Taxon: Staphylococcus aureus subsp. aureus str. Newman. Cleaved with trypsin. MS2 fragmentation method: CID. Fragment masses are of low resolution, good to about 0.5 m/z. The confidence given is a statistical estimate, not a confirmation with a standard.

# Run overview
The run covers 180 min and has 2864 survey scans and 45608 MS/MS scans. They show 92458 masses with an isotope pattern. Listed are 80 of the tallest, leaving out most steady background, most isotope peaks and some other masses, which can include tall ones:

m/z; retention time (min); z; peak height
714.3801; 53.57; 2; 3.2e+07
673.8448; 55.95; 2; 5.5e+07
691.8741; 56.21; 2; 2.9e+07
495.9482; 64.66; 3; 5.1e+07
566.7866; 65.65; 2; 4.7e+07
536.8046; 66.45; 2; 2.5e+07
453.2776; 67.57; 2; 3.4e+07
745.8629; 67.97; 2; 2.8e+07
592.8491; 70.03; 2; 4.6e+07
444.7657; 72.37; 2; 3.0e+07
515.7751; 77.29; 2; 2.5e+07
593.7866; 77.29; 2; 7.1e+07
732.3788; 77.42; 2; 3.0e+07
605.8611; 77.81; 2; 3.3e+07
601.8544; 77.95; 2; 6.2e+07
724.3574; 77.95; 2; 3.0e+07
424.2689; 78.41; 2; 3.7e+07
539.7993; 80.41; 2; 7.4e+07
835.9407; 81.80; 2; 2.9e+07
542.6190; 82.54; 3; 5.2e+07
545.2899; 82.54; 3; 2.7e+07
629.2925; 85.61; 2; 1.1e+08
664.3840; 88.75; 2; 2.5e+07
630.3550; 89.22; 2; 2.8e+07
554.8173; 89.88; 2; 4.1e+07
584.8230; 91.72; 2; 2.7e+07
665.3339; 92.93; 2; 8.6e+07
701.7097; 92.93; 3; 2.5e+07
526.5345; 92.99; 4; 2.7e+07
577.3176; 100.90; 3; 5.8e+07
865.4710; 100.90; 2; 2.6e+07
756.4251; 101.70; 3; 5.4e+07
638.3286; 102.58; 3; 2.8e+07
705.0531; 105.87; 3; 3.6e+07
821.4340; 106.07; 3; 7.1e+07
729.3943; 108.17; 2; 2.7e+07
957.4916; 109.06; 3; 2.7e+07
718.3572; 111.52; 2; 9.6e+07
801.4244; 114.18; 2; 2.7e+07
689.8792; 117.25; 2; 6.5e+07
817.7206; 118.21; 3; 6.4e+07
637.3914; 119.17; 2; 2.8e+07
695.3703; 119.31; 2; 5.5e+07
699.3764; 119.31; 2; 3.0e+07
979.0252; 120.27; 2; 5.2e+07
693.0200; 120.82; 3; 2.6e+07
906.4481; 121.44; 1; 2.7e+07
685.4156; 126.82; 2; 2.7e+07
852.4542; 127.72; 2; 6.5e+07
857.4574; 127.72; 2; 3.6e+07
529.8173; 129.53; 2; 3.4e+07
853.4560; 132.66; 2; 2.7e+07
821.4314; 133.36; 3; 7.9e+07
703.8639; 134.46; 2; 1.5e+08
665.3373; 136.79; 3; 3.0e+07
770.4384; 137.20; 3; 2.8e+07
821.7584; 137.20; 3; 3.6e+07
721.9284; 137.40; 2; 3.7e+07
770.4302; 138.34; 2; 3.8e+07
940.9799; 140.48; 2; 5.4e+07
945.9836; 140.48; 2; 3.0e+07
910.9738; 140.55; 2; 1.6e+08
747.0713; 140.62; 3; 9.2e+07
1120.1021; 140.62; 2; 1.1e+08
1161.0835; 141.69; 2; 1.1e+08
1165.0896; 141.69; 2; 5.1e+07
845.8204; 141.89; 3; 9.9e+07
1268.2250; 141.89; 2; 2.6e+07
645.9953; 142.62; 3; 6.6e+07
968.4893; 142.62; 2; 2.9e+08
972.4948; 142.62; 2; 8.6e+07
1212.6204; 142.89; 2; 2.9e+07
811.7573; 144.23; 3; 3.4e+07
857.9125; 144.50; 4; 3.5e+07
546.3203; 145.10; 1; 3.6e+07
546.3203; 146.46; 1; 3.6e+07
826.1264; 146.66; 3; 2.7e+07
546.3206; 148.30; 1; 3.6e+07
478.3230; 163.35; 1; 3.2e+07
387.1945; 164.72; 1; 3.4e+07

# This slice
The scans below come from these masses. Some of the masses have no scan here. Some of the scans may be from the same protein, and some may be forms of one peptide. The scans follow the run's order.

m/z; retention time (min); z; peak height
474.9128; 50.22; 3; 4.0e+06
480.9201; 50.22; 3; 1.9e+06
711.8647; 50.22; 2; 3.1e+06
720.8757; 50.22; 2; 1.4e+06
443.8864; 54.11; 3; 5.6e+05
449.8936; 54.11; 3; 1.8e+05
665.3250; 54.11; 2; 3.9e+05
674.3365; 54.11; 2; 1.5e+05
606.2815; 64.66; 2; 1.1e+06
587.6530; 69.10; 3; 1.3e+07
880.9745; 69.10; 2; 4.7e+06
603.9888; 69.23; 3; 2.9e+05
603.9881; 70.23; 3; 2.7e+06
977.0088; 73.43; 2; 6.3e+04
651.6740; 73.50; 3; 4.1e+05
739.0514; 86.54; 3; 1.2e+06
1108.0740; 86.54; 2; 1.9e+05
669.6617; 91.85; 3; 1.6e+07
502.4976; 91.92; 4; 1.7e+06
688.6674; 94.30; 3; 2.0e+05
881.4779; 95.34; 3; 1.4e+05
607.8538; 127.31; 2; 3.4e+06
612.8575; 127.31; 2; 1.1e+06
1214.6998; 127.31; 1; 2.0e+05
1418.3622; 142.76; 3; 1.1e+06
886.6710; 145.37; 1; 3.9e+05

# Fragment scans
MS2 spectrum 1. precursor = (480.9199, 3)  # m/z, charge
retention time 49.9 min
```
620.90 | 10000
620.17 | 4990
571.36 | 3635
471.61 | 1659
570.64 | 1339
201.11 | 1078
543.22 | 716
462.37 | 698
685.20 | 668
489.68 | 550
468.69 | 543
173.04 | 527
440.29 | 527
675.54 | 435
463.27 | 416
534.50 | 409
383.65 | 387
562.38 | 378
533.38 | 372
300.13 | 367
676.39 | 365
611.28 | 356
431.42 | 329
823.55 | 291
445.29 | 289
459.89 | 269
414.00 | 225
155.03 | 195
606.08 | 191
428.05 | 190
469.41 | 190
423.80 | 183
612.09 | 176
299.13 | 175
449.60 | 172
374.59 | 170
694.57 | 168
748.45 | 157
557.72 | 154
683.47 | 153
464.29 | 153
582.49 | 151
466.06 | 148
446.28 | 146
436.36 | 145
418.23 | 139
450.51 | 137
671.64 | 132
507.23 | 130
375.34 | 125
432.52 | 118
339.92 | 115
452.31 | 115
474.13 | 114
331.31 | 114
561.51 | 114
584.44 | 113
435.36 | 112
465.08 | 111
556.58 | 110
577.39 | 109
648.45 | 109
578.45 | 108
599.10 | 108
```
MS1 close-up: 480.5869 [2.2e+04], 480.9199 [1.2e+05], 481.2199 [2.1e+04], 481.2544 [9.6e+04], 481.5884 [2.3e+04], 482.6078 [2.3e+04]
Candidates, best first: {"AEVYVLSK(+8.01)DEGGR(+10.01)": "99%"}
From: Elongation factor Tu (tuf, A6QEK0)
Peak labels:
| m/z | ion |
|---|---|
| 620.90 | y11++ |
| 571.36 | y10++ |
| 201.11 | b2 |
| 543.22 | y5 |
| 173.04 | a2 |
| 440.29 | y8++ |
| 675.54 | b6 |
| 383.65 | y7++ |
| 562.38 | b5 |
| 300.13 | b3 |
| 445.29 | b4-H2O |

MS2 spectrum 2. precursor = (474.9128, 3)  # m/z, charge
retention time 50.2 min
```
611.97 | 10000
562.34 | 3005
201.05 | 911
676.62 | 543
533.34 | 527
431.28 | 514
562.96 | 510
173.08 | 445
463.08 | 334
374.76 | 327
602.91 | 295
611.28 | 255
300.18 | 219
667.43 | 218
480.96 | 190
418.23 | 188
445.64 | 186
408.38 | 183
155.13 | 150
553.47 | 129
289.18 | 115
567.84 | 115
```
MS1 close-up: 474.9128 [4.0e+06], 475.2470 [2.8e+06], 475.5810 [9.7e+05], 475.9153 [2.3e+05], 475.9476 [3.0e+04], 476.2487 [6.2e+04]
Compared with scan 1, this peptide measures about 18.02 Da lighter. Recurring here: that scan's b2 and b3. Shifted by that mass, divided by the ion's charge: scan 1's y7++ to 374.76, y8++ to 431.28, y11++ to 611.97.
Candidates, best first: {"AEVYVLSKDEGGR": "99%"}
From: Elongation factor Tu (tuf, A6QEK0)
Peak labels:
| m/z | ion |
|---|---|
| 611.97 | y11++ |
| 562.34 | b5 or y10++ |
| 201.05 | b2 |
| 676.62 | y12++ |
| 533.34 | y5 |
| 431.28 | y8++ |
| 173.08 | a2 |
| 374.76 | y7++ |
| 602.91 | y11-H2O++ |
| 300.18 | b3 |
| 667.43 | y12-H2O++ |
| 418.23 | y4 |
| 289.18 | y3 |

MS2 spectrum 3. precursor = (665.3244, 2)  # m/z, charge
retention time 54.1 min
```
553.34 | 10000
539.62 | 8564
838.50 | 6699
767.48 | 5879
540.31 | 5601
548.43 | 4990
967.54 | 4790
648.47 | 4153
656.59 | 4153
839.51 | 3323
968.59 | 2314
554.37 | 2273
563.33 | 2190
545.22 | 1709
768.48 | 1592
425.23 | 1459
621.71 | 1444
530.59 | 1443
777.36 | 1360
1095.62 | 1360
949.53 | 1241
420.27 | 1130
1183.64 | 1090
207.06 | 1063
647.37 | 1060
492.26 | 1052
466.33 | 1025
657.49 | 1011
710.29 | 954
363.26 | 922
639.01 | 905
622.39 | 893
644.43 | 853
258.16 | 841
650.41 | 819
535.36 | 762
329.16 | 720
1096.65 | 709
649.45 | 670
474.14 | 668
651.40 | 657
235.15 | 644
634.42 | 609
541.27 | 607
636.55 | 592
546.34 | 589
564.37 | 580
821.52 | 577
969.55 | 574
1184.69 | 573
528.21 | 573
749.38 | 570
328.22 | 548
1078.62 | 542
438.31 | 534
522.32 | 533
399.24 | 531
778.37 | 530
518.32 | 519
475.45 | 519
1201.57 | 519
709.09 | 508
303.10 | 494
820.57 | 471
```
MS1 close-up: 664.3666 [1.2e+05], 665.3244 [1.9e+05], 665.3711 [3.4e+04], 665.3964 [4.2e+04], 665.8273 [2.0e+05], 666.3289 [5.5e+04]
Candidates, best first: {"SFQEAVDSYRK": "99%"}
From: Putative phosphoesterase NWMN_0885 (NWMN_0885, A6QFM5) (or a close relative)
Peak labels:
| m/z | ion |
|---|---|
| 553.34 | y4 |
| 838.50 | y7 |
| 767.48 | y6 |
| 548.43 | y9++ |
| 967.54 | y8 |
| 656.59 | p-H2O++ |
| 839.51 | y7 isotope |
| 968.59 | y8 isotope |
| 554.37 | y4 isotope |
| 563.33 | b5 |
| 545.22 | b5-H2O |
| 768.48 | y6 isotope |
| 777.36 | b7 |
| 1095.62 | y9 |
| 949.53 | y8-H2O |
| 1183.64 | b10 |
| 207.06 | a2 |
| 492.26 | b4 |
| 466.33 | y3 |
| 363.26 | b3 |
| 644.43 | b6-H2O |
| 650.41 | y5-H2O |
| 1096.65 | y9 isotope |
| 474.14 | b4-H2O |
| 235.15 | b2 |
| 634.42 | a6 |
| 564.37 | b5 isotope |
| 821.52 | y7-NH3 |
| 1184.69 | b10 isotope |
| 1078.62 | y9-NH3 |
| 778.37 | b7 isotope |
| 820.57 | y7-H2O |

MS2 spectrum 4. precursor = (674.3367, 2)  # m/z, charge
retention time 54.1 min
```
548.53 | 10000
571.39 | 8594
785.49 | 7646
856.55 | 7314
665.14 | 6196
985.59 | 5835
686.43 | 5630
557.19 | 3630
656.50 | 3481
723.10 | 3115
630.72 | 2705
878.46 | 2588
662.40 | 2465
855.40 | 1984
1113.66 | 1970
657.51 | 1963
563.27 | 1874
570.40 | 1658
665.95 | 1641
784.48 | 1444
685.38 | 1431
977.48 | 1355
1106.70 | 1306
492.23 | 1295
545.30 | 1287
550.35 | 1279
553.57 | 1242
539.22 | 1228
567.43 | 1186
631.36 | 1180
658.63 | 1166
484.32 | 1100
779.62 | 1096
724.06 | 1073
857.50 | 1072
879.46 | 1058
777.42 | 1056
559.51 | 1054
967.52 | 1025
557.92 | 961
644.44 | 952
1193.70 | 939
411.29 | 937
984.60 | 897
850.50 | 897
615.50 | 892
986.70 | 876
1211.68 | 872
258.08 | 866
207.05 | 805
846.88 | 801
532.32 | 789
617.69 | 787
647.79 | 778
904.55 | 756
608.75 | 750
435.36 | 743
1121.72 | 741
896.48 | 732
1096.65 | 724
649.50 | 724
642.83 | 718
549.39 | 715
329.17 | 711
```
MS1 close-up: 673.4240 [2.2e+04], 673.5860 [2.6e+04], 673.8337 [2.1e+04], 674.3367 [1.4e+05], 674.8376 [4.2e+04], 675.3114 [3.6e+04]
Against scan 3, the neutral mass is about 18.02 Da heavier. The peaks in common include scan 3's b4, b5 and b7. Moved by the same mass: that scan's y3 to 484.32, y4 to 571.39, y6 to 785.49, y7 to 856.55, y8 to 985.59.
Candidates, best first: {"SFQEAVDSYR(+10.01)K(+8.01)": "99%"}
From: Putative phosphoesterase NWMN_0885 (NWMN_0885, A6QFM5) (or a close relative)
Peak labels:
| m/z | ion |
|---|---|
| 548.53 | y9-H2O++ |
| 571.39 | y4 |
| 785.49 | y6 |
| 856.55 | y7 |
| 665.14 | p-H2O++ |
| 985.59 | y8 |
| 686.43 | y5 |
| 557.19 | y9++ |
| 662.40 | b6 |
| 1113.66 | y9 |
| 563.27 | b5 |
| 492.23 | b4 |
| 545.30 | b5-H2O |
| 484.32 | y3 |
| 857.50 | y7 isotope |
| 777.42 | b7 |
| 967.52 | y8-H2O |
| 644.44 | b6-H2O |
| 1193.70 | b10 |
| 986.70 | y8 isotope |
| 1096.65 | y9-NH3 |

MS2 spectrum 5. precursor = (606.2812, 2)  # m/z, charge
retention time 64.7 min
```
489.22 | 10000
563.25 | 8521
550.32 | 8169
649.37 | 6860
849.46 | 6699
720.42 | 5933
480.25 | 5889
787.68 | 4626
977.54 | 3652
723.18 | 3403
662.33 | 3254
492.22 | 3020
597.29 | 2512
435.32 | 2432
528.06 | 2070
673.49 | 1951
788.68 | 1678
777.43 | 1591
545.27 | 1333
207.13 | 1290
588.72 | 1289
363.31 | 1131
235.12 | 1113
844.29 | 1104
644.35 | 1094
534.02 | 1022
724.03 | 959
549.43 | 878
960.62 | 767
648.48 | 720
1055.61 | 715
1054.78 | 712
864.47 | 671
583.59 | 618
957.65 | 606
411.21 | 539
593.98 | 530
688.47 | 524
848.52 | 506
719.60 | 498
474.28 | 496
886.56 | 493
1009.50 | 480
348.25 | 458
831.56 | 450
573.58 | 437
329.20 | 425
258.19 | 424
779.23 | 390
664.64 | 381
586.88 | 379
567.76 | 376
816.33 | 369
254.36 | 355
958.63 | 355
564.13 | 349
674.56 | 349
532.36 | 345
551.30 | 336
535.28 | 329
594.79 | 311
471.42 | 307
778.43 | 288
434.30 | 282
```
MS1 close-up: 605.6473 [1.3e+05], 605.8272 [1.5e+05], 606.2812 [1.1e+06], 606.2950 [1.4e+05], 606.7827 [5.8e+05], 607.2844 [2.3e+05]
Relative to scan 3, the neutral mass is about 118.09 Da lighter. Recurring here: scan 3's b2, b3, b4, b5 and b7. Moved by the same mass: that scan's y3 to 348.25 (y2 here), y4 to 435.32 (y3 here), y6 to 649.37 (y5 here), y7 to 720.42 (y6 here), y8 to 849.46 (y7 here).
Candidates, best first: {"SFQEAVDSYR(+10.01)": "99%"}
From: Putative phosphoesterase NWMN_0885 (NWMN_0885, A6QFM5) (or a close relative)
Peak labels:
| m/z | ion |
|---|---|
| 489.22 | y8++ |
| 563.25 | b5 |
| 550.32 | y4 |
| 649.37 | y5 |
| 849.46 | y7 |
| 720.42 | y6 |
| 977.54 | y8 |
| 662.33 | b6 |
| 492.22 | b4 |
| 597.29 | p-H2O++ |
| 435.32 | y3 |
| 777.43 | b7 |
| 545.27 | b5-H2O |
| 207.13 | a2 |
| 363.31 | b3 |
| 235.12 | b2 |
| 644.35 | b6-H2O |
| 864.47 | b8 |
| 474.28 | b4-H2O |
| 1009.50 | b9-H2O |
| 348.25 | y2 |
| 564.13 | b5 isotope |
| 532.36 | y4-H2O |
| 551.30 | y4 isotope |
| 535.28 | a5 |
| 778.43 | b7 isotope |

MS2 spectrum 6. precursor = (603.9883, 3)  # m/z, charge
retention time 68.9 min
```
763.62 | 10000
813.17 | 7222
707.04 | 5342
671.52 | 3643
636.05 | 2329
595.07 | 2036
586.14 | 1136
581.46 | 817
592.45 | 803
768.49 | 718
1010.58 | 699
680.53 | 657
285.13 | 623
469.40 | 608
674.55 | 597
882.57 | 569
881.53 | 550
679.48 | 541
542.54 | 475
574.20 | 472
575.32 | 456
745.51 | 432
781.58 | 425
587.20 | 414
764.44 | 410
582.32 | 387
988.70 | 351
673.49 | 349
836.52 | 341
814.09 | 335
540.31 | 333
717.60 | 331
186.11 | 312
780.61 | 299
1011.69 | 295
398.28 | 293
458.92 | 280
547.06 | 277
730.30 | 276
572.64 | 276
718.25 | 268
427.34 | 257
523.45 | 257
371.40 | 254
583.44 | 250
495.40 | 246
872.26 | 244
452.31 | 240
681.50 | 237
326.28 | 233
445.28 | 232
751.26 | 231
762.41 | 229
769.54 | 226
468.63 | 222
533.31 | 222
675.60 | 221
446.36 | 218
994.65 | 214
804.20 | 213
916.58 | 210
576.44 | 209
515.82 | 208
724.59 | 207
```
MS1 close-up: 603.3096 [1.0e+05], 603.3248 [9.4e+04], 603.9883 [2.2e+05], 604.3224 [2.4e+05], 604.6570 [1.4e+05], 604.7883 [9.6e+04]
Candidates, best first: {"GQVLAAPGSITPH(+57.02)TEFK": "45%", "GQVLAAPGSITPHTEFK(+57.02)": "20%", "GQVLAAPGSITPHTE(+57.02)FK": "5%"}
From: Elongation factor Tu (tuf, A6QEK0), if the peptide is right
Peak labels (best match):
| m/z | ion |
|---|---|
| 763.62 | y14++ |
| 813.17 | y15++ |
| 707.04 | y13++ |
| 671.52 | y12++ |
| 636.05 | y11++ |
| 285.13 | b3 |
| 469.40 | b5 |
| 781.58 | b9 |
| 540.31 | b6 |
| 186.11 | b2 |
| 398.28 | b4 |
| 916.58 | y7 |

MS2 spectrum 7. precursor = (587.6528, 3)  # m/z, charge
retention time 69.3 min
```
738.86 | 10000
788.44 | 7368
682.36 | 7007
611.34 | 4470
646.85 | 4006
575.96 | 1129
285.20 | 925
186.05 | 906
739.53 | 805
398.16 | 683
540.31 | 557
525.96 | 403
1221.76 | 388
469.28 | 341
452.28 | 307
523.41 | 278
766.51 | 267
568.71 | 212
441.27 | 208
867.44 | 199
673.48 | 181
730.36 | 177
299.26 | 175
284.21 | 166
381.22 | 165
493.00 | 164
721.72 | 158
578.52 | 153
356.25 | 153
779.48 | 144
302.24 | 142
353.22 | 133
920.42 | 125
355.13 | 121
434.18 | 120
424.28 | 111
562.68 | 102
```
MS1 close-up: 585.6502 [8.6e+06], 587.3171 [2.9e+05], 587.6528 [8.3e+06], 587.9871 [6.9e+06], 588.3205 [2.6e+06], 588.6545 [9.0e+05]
Candidates, best first: {"GQVLAAPGSITPHTEFK(+8.01)": "99%"}
From: Elongation factor Tu (tuf, A6QEK0)
Peak labels:
| m/z | ion |
|---|---|
| 738.86 | y14++ |
| 788.44 | y15++ |
| 682.36 | y13++ |
| 611.34 | y11++ |
| 646.85 | y12++ |
| 285.20 | b3 |
| 186.05 | b2 |
| 398.16 | b4 |
| 540.31 | b6 |
| 1221.76 | y11 |
| 469.28 | b5 |
| 452.28 | b5-NH3 |
| 523.41 | b6-NH3 |
| 766.51 | y6 |
| 568.71 | y16+++ |
| 441.27 | a5 |
| 867.44 | y7 |
| 302.24 | y2 |

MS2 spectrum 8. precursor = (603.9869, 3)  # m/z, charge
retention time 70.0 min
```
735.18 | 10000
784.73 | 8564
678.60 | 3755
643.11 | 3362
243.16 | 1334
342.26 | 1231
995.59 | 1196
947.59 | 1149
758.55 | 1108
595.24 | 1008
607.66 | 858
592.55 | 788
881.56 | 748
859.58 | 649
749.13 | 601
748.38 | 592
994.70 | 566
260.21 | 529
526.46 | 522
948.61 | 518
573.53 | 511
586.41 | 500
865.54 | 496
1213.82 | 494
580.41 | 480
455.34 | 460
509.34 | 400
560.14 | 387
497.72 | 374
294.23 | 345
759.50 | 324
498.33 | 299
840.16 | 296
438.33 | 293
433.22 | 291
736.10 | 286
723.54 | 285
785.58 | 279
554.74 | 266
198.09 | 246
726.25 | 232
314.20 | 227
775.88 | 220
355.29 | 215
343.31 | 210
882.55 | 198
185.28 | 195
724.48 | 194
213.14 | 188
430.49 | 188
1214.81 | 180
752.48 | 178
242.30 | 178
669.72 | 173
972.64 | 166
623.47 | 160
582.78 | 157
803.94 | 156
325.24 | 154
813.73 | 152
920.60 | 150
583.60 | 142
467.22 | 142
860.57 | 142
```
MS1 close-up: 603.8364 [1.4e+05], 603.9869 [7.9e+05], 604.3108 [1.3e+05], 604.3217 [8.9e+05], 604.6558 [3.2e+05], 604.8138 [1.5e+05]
Candidates, best first: {"(+57.02)-GQVLAAPGSITPHTEFK": "55%"}
From: Elongation factor Tu (tuf, A6QEK0), if the peptide is right
Peak labels:
| m/z | ion |
|---|---|
| 735.18 | y14++ |
| 784.73 | y15++ |
| 678.60 | y13++ |
| 643.11 | y12++ |
| 243.16 | b2 |
| 342.26 | b3 |
| 758.55 | y6 |
| 607.66 | y11++ |
| 859.58 | y7 |
| 526.46 | b5 |
| 1213.82 | y11 |
| 580.41 | b6-NH3 |
| 455.34 | b4 |
| 509.34 | b5-NH3 |
| 294.23 | y2 |
| 759.50 | y6 isotope |
| 438.33 | b4-NH3 |
| 1214.81 | y11 isotope |
| 972.64 | y8 |
| 860.57 | y7 isotope |

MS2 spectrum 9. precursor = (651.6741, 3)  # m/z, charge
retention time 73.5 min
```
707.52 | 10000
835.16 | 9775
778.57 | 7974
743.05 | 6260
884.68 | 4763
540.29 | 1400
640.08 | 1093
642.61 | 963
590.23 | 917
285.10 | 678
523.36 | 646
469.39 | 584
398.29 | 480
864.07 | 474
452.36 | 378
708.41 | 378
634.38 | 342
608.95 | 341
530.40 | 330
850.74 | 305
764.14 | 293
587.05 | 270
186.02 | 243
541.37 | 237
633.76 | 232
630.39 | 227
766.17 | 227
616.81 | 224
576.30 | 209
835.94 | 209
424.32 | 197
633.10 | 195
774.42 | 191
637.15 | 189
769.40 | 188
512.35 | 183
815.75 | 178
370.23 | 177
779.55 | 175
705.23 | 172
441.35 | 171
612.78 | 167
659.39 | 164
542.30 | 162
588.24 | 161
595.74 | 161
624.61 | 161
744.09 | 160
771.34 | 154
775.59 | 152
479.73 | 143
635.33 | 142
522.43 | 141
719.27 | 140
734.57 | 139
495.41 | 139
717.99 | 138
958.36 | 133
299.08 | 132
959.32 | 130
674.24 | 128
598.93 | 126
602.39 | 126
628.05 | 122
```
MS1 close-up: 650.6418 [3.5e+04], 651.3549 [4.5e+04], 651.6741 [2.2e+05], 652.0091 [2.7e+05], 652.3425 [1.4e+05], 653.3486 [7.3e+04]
Relative to scan 7, the neutral mass is about 192.06 Da heavier. The peaks in common include scan 7's b2, b3, b4, b5 and b6. Moved by the same mass, divided by the ion's charge: that scan's y11++ to 707.52 (y13++ here), y12++ to 743.05 (y14++ here), y13++ to 778.57 (y15++ here), y14++ to 835.16 (y16++ here), y15++ to 884.68 (y17++ here).
Candidates, best first: {"GQVLAAPGSITPHTEFKAE": "99%"}
From: Elongation factor Tu (tuf, A6QEK0)
Peak labels:
| m/z | ion |
|---|---|
| 707.52 | y13++ |
| 835.16 | y16++ |
| 778.57 | y15++ |
| 743.05 | y14++ |
| 884.68 | y17++ |
| 540.29 | b6 |
| 590.23 | y17+++ |
| 285.10 | b3 |
| 523.36 | b6-NH3 |
| 469.39 | b5 |
| 398.29 | b4 |
| 530.40 | y9++ |
| 587.05 | y10++ |
| 186.02 | b2 |
| 541.37 | b6 isotope |
| 630.39 | y11++ |

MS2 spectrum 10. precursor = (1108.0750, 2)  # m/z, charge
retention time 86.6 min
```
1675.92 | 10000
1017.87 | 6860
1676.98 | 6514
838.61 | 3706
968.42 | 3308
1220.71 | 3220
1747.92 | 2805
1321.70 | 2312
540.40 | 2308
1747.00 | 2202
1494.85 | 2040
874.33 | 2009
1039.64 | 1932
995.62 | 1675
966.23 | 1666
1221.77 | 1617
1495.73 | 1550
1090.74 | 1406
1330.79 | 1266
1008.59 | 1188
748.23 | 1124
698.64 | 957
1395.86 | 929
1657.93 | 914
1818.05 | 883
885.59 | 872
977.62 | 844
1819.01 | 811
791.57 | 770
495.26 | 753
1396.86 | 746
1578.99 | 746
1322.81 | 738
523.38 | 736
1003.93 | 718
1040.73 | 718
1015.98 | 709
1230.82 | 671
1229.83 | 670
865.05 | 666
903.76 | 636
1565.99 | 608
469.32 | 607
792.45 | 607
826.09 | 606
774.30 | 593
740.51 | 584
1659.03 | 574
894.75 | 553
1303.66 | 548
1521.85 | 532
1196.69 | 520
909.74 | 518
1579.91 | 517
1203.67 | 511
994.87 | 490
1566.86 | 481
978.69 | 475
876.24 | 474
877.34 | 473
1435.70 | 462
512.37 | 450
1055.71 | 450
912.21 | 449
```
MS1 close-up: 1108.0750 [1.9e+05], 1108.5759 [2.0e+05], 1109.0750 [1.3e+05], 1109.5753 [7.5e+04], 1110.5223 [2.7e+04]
Compared with scan 9, this peptide measures about 262.13 Da heavier. Recurring here: that scan's b5 and b6. Shifted by that mass, divided by the ion's charge: scan 9's y13++ to 838.61 (y15++ here), y14++ to 874.33 (y16++ here), y15++ to 909.74 (y17++ here), y16++ to 966.23 (y18++ here).
Candidates, best first: {"GQVLAAPGSITPHTEFKAEVY": "99%"}
From: Elongation factor Tu (tuf, A6QEK0)
Peak labels:
| m/z | ion |
|---|---|
| 1675.92 | y15 |
| 1017.87 | b20++ |
| 1676.98 | y15 isotope |
| 838.61 | y15++ |
| 968.42 | b19++ |
| 1220.71 | y10 |
| 1747.92 | y16 isotope |
| 1321.70 | y11 |
| 540.40 | b6 |
| 1747.00 | y16 |
| 874.33 | y16++ |
| 995.62 | b11 |
| 966.23 | y18++ |
| 1221.77 | y10 isotope |
| 1330.79 | b14 |
| 1008.59 | b20-H2O++ |
| 1657.93 | y15-H2O |
| 1818.05 | y17 |
| 885.59 | y7 |
| 977.62 | b11-H2O |
| 1819.01 | y17 isotope |
| 1322.81 | y11 isotope |
| 523.38 | b6-NH3 |
| 1229.83 | b13 |
| 865.05 | y16-H2O++ |
| 469.32 | b5 |
| 1659.03 | y15-H2O isotope |
| 1303.66 | y11-H2O |
| 1521.85 | y13 |
| 909.74 | y17++ |
| 1203.67 | y10-NH3 |
| 512.37 | a6 |

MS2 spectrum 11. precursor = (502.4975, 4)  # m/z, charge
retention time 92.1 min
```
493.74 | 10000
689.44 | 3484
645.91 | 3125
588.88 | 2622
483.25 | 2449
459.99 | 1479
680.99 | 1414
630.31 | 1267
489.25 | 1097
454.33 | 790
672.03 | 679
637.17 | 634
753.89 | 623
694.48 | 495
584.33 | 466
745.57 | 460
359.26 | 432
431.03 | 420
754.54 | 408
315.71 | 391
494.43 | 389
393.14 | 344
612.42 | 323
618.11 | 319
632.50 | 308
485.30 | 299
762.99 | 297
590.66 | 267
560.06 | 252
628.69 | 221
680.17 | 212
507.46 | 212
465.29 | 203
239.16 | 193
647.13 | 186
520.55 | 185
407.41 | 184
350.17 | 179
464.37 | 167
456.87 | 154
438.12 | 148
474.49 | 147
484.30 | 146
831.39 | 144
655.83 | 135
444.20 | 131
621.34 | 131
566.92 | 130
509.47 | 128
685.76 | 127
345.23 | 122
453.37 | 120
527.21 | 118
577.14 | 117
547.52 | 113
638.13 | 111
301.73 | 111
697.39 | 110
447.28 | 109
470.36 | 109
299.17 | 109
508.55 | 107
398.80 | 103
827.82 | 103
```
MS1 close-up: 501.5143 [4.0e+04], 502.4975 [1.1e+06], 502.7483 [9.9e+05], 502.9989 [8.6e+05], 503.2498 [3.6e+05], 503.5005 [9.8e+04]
Candidates, best first: {"HTPFFSNYRPQFYFR": "99%"}
From: Elongation factor Tu (tuf, A6QEK0)
Peak labels:
| m/z | ion |
|---|---|
| 689.44 | y10++ |
| 645.91 | y9++ |
| 588.88 | y8++ |
| 483.25 | b4 |
| 459.99 | y10+++ |
| 630.31 | b5 |
| 359.26 | b6++ |
| 315.71 | b5++ |
| 632.50 | y4 |
| 485.30 | y3 |
| 762.99 | y11++ |
| 507.46 | y7++ |
| 465.29 | b4-H2O |
| 484.30 | b4 isotope |

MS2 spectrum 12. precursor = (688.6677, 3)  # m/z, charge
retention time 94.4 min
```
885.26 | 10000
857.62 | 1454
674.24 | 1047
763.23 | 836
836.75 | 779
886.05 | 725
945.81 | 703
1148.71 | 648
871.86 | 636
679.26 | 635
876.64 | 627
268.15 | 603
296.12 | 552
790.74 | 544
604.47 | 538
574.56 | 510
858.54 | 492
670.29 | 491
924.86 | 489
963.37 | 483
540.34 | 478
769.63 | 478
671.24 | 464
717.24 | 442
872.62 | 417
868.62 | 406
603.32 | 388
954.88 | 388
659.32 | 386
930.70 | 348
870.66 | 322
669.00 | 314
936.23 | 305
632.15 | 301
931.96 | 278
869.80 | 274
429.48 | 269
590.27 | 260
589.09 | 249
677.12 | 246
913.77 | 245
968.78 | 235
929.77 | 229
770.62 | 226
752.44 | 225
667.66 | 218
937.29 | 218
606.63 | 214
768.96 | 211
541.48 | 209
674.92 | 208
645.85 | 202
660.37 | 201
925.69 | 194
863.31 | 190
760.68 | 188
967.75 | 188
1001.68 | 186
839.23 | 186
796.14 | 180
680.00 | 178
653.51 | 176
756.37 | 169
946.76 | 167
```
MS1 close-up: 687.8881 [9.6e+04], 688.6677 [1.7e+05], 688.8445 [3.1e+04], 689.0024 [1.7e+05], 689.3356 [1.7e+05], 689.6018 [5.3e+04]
Compared with scan 11, this peptide measures about 57.02 Da heavier. The peaks in common include scan 11's y8++, y9++ and y11++. Moved by the same mass: that scan's b4 to 540.34.
Candidates, best first: {"(+57.02)-HTPFFSNYRPQFYFR": "60%", "H(+57.02)TPFFSNYRPQFYFR": "15%"}
From: Elongation factor Tu (tuf, A6QEK0), if the peptide is right
Peak labels (best match):
| m/z | ion |
|---|---|
| 885.26 | y13++ |
| 857.62 | y6 |
| 763.23 | y11++ |
| 268.15 | a2 |
| 296.12 | b2 |
| 604.47 | b9++ |
| 858.54 | y6 isotope |
| 540.34 | b4 |
| 589.09 | y8++ |
| 541.48 | b4 isotope |
| 645.85 | y9++ |

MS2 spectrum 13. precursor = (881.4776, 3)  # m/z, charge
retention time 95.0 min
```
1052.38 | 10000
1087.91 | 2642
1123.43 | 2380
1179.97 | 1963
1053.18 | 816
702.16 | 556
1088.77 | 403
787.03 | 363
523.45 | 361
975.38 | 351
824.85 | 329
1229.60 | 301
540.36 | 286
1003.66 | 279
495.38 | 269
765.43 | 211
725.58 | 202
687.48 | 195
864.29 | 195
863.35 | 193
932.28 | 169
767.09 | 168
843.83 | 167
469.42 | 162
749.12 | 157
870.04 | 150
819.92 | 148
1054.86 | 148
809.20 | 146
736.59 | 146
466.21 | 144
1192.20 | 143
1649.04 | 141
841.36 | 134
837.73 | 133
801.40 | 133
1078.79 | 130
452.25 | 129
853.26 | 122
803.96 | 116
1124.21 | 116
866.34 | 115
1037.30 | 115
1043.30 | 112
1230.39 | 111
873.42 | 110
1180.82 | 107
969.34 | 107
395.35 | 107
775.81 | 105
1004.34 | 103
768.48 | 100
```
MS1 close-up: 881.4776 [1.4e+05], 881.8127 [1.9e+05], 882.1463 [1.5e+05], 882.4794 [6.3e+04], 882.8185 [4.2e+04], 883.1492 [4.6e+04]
Relative to scan 10, the neutral mass is about 427.28 Da heavier. Shared peaks include that scan's b6 and b13. Moved by the same mass, divided by the ion's charge: that scan's y15++ to 1052.38 (y19++ here), y16++ to 1087.91 (y20++ here), y17++ to 1123.43 (y21++ here), y18++ to 1179.97 (y22++ here).
Candidates, best first: {"GQVLAAPGSITPHTEFKAEVYVLSK": "90%"}
From: Elongation factor Tu (tuf, A6QEK0)
Peak labels:
| m/z | ion |
|---|---|
| 1052.38 | y19++ |
| 1087.91 | y20++ |
| 1123.43 | y21++ |
| 1179.97 | y22++ |
| 702.16 | y19+++ |
| 787.03 | y22+++ |
| 523.45 | b6-NH3 |
| 975.38 | y17++ |
| 824.85 | y14++ |
| 1229.60 | b13 |
| 540.36 | b6 |
| 1003.66 | y18++ |
| 725.58 | y20+++ |

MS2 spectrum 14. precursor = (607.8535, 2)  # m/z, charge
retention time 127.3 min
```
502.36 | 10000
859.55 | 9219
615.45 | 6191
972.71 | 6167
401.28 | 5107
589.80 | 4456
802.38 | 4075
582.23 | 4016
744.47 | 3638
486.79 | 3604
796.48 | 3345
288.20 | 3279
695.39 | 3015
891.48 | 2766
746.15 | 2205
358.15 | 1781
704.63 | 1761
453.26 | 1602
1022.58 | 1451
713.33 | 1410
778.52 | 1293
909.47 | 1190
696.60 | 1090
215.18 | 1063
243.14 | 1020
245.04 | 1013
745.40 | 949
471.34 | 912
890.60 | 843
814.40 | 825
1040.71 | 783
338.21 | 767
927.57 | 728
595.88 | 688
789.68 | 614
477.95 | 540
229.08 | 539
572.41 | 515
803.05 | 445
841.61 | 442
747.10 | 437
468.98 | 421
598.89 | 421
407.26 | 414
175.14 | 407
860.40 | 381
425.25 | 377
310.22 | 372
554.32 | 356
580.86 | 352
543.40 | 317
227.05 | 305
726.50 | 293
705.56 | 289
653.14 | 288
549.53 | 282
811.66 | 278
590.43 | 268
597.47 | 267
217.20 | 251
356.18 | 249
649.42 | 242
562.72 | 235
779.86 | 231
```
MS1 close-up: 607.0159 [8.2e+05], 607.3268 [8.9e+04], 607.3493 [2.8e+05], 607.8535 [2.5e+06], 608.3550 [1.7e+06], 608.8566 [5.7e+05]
Candidates, best first: {"EIIDELTLLR": "99%"}
From: Putative phosphoesterase NWMN_0885 (NWMN_0885, A6QFM5) (or a close relative)
Peak labels:
| m/z | ion |
|---|---|
| 502.36 | y4 |
| 859.55 | y7 |
| 615.45 | y5 |
| 972.71 | y8 |
| 401.28 | y3 |
| 582.23 | b5-H2O |
| 744.47 | y6 |
| 486.79 | y8++ |
| 796.48 | b7-H2O |
| 288.20 | y2 |
| 695.39 | b6-H2O |
| 453.26 | b4-H2O |
| 1022.58 | b9-H2O |
| 713.33 | b6 |
| 909.47 | b8-H2O |
| 215.18 | a2 |
| 243.14 | b2 |
| 745.40 | y6 isotope |
| 471.34 | b4 |
| 814.40 | b7 |
| 1040.71 | b9 |
| 338.21 | b3-H2O |
| 927.57 | b8 |
| 598.89 | p-H2O++ |
| 175.14 | y1 |
| 860.40 | y7 isotope |
| 543.40 | y9++ |
| 726.50 | y6-H2O |
| 597.47 | y5-H2O |
| 356.18 | b3 |

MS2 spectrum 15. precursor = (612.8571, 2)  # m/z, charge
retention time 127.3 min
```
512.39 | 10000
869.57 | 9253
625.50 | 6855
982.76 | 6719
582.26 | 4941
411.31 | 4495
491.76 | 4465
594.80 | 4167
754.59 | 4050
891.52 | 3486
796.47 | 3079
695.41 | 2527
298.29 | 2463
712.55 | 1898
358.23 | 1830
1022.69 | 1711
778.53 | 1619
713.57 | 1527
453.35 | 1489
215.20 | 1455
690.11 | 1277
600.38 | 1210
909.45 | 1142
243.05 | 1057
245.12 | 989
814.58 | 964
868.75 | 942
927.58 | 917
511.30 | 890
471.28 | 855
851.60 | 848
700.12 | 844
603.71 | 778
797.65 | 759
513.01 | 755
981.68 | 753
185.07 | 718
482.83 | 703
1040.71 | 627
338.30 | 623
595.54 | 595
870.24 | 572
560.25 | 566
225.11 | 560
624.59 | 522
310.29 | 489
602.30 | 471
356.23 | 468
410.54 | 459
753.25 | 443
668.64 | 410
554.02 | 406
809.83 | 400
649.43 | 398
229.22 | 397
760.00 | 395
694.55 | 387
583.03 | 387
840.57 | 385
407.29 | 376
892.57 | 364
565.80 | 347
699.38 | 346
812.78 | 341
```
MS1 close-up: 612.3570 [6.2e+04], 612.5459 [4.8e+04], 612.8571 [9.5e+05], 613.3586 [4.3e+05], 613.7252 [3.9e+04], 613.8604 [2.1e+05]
Against scan 14, the neutral mass is about 10.01 Da heavier. The peaks in common include scan 14's b3, b4, b7, b8 and b9. Moved by the same mass: that scan's y1 to 185.07, y2 to 298.29, y3 to 411.31, y4 to 512.39, y5 to 625.50.
Candidates, best first: {"EIIDELTLLR(+10.01)": "99%"}
From: Putative phosphoesterase NWMN_0885 (NWMN_0885, A6QFM5) (or a close relative)
Peak labels:
| m/z | ion |
|---|---|
| 512.39 | y4 |
| 869.57 | y7 |
| 625.50 | y5 |
| 982.76 | y8 |
| 582.26 | b5-H2O |
| 411.31 | y3 |
| 491.76 | y8++ |
| 754.59 | y6 |
| 796.47 | b7-H2O |
| 695.41 | b6-H2O |
| 298.29 | y2 |
| 1022.69 | b9-H2O |
| 453.35 | b4-H2O |
| 215.20 | a2 |
| 600.38 | b5 |
| 814.58 | b7 |
| 927.58 | b8 |
| 471.28 | b4 |
| 851.60 | y7-H2O |
| 797.65 | b7-H2O isotope |
| 185.07 | y1 |
| 1040.71 | b9 |
| 338.30 | b3-H2O |
| 225.11 | b2-H2O |
| 356.23 | b3 |

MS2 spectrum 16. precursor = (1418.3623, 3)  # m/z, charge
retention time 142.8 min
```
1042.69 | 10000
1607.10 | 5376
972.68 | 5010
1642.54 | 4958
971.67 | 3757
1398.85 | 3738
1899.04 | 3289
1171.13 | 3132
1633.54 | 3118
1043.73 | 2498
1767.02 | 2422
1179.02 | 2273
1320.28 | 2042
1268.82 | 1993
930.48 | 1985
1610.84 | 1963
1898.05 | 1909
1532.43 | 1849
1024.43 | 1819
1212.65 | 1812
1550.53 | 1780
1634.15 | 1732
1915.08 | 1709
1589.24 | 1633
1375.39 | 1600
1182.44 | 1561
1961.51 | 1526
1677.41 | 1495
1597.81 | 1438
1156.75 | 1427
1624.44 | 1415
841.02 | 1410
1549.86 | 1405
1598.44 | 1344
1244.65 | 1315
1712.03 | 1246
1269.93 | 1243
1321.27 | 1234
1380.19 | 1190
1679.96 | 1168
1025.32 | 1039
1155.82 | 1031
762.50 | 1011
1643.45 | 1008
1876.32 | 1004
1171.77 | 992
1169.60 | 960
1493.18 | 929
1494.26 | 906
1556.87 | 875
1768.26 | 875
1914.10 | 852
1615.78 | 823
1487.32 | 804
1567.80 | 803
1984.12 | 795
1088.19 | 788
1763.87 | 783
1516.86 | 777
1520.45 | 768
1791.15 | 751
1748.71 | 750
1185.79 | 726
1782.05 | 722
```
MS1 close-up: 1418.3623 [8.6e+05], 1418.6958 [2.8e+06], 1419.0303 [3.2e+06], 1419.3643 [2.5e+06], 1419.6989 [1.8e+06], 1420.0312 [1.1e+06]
Candidates, best first: {"TTDVTGVVHLPEGTEMVMPGDNVEM(+15.99)TVELIAPIAIEDGTR": "75%", "TTDVTGVVHLPEGTEMVM(+15.99)PGDNVEMTVELIAPIAIEDGTR": "10%"}
From: Elongation factor Tu (tuf, A6QEK0)
Peak labels (best match):
| m/z | ion |
|---|---|
| 1042.69 | y10 |
| 971.67 | y9 |
| 1043.73 | y10 isotope |
| 1767.02 | b17 |
| 1179.02 | y22++ |
| 1268.82 | y12 |
| 1898.05 | b18 |
| 1549.86 | b29++ |
| 1269.93 | y12 isotope |
| 1155.82 | y11 |
| 1493.18 | b28++ |
| 1615.78 | y30++ |

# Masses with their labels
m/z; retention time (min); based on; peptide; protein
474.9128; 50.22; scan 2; AEVYVLSKDEGGR; tuf
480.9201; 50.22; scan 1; AEVYVLSK(+8.01)DEGGR(+10.01); tuf
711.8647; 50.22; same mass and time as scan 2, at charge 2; AEVYVLSKDEGGR; tuf
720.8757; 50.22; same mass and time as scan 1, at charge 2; AEVYVLSK(+8.01)DEGGR(+10.01); tuf
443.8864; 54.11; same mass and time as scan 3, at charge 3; SFQEAVDSYRK; NWMN_0885 (or a close relative)
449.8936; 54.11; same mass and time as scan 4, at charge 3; SFQEAVDSYR(+10.01)K(+8.01); NWMN_0885 (or a close relative)
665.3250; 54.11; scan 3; SFQEAVDSYRK; NWMN_0885 (or a close relative)
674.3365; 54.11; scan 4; SFQEAVDSYR(+10.01)K(+8.01); NWMN_0885 (or a close relative)
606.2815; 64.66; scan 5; SFQEAVDSYR(+10.01); NWMN_0885 (or a close relative)
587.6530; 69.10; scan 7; GQVLAAPGSITPHTEFK(+8.01); tuf
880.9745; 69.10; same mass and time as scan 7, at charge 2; GQVLAAPGSITPHTEFK(+8.01); tuf
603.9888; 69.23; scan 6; GQVLAAPGSITPH(+57.02)TEFK (only a guess); tuf, if the peptide is right
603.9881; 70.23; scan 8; (+57.02)-GQVLAAPGSITPHTEFK (uncertain); tuf, if the peptide is right
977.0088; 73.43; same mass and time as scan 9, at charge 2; GQVLAAPGSITPHTEFKAE; tuf
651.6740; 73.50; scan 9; GQVLAAPGSITPHTEFKAE; tuf
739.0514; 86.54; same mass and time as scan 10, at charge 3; GQVLAAPGSITPHTEFKAEVY; tuf
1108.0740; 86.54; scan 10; GQVLAAPGSITPHTEFKAEVY; tuf
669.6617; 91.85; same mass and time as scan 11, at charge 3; HTPFFSNYRPQFYFR; tuf
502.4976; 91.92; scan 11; HTPFFSNYRPQFYFR; tuf
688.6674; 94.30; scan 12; (+57.02)-HTPFFSNYRPQFYFR (uncertain); tuf, if the peptide is right
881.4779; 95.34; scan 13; GQVLAAPGSITPHTEFKAEVYVLSK; tuf
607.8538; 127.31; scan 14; EIIDELTLLR; NWMN_0885 (or a close relative)
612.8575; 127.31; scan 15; EIIDELTLLR(+10.01); NWMN_0885 (or a close relative)
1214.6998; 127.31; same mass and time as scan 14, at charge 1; EIIDELTLLR; NWMN_0885 (or a close relative)
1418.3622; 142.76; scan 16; TTDVTGVVHLPEGTEMVMPGDNVEM(+15.99)TVELIAPIAIEDGTR (site uncertain); tuf
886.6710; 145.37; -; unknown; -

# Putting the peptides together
- Scans 1, 2, 7, 9, 10, 11, 13 and 16: 7 peptides of Elongation factor Tu (tuf, A6QEK0). These scans cover residues 290-374 of its 394 residues. Scans 6, 8 and 12 may belong here too.
- Scans 3, 4, 5, 14 and 15: 3 peptides of Putative phosphoesterase NWMN_0885 (NWMN_0885, A6QFM5). These scans cover residues 12-22 and 143-152 of its 169 residues. Each could also come from a close relative.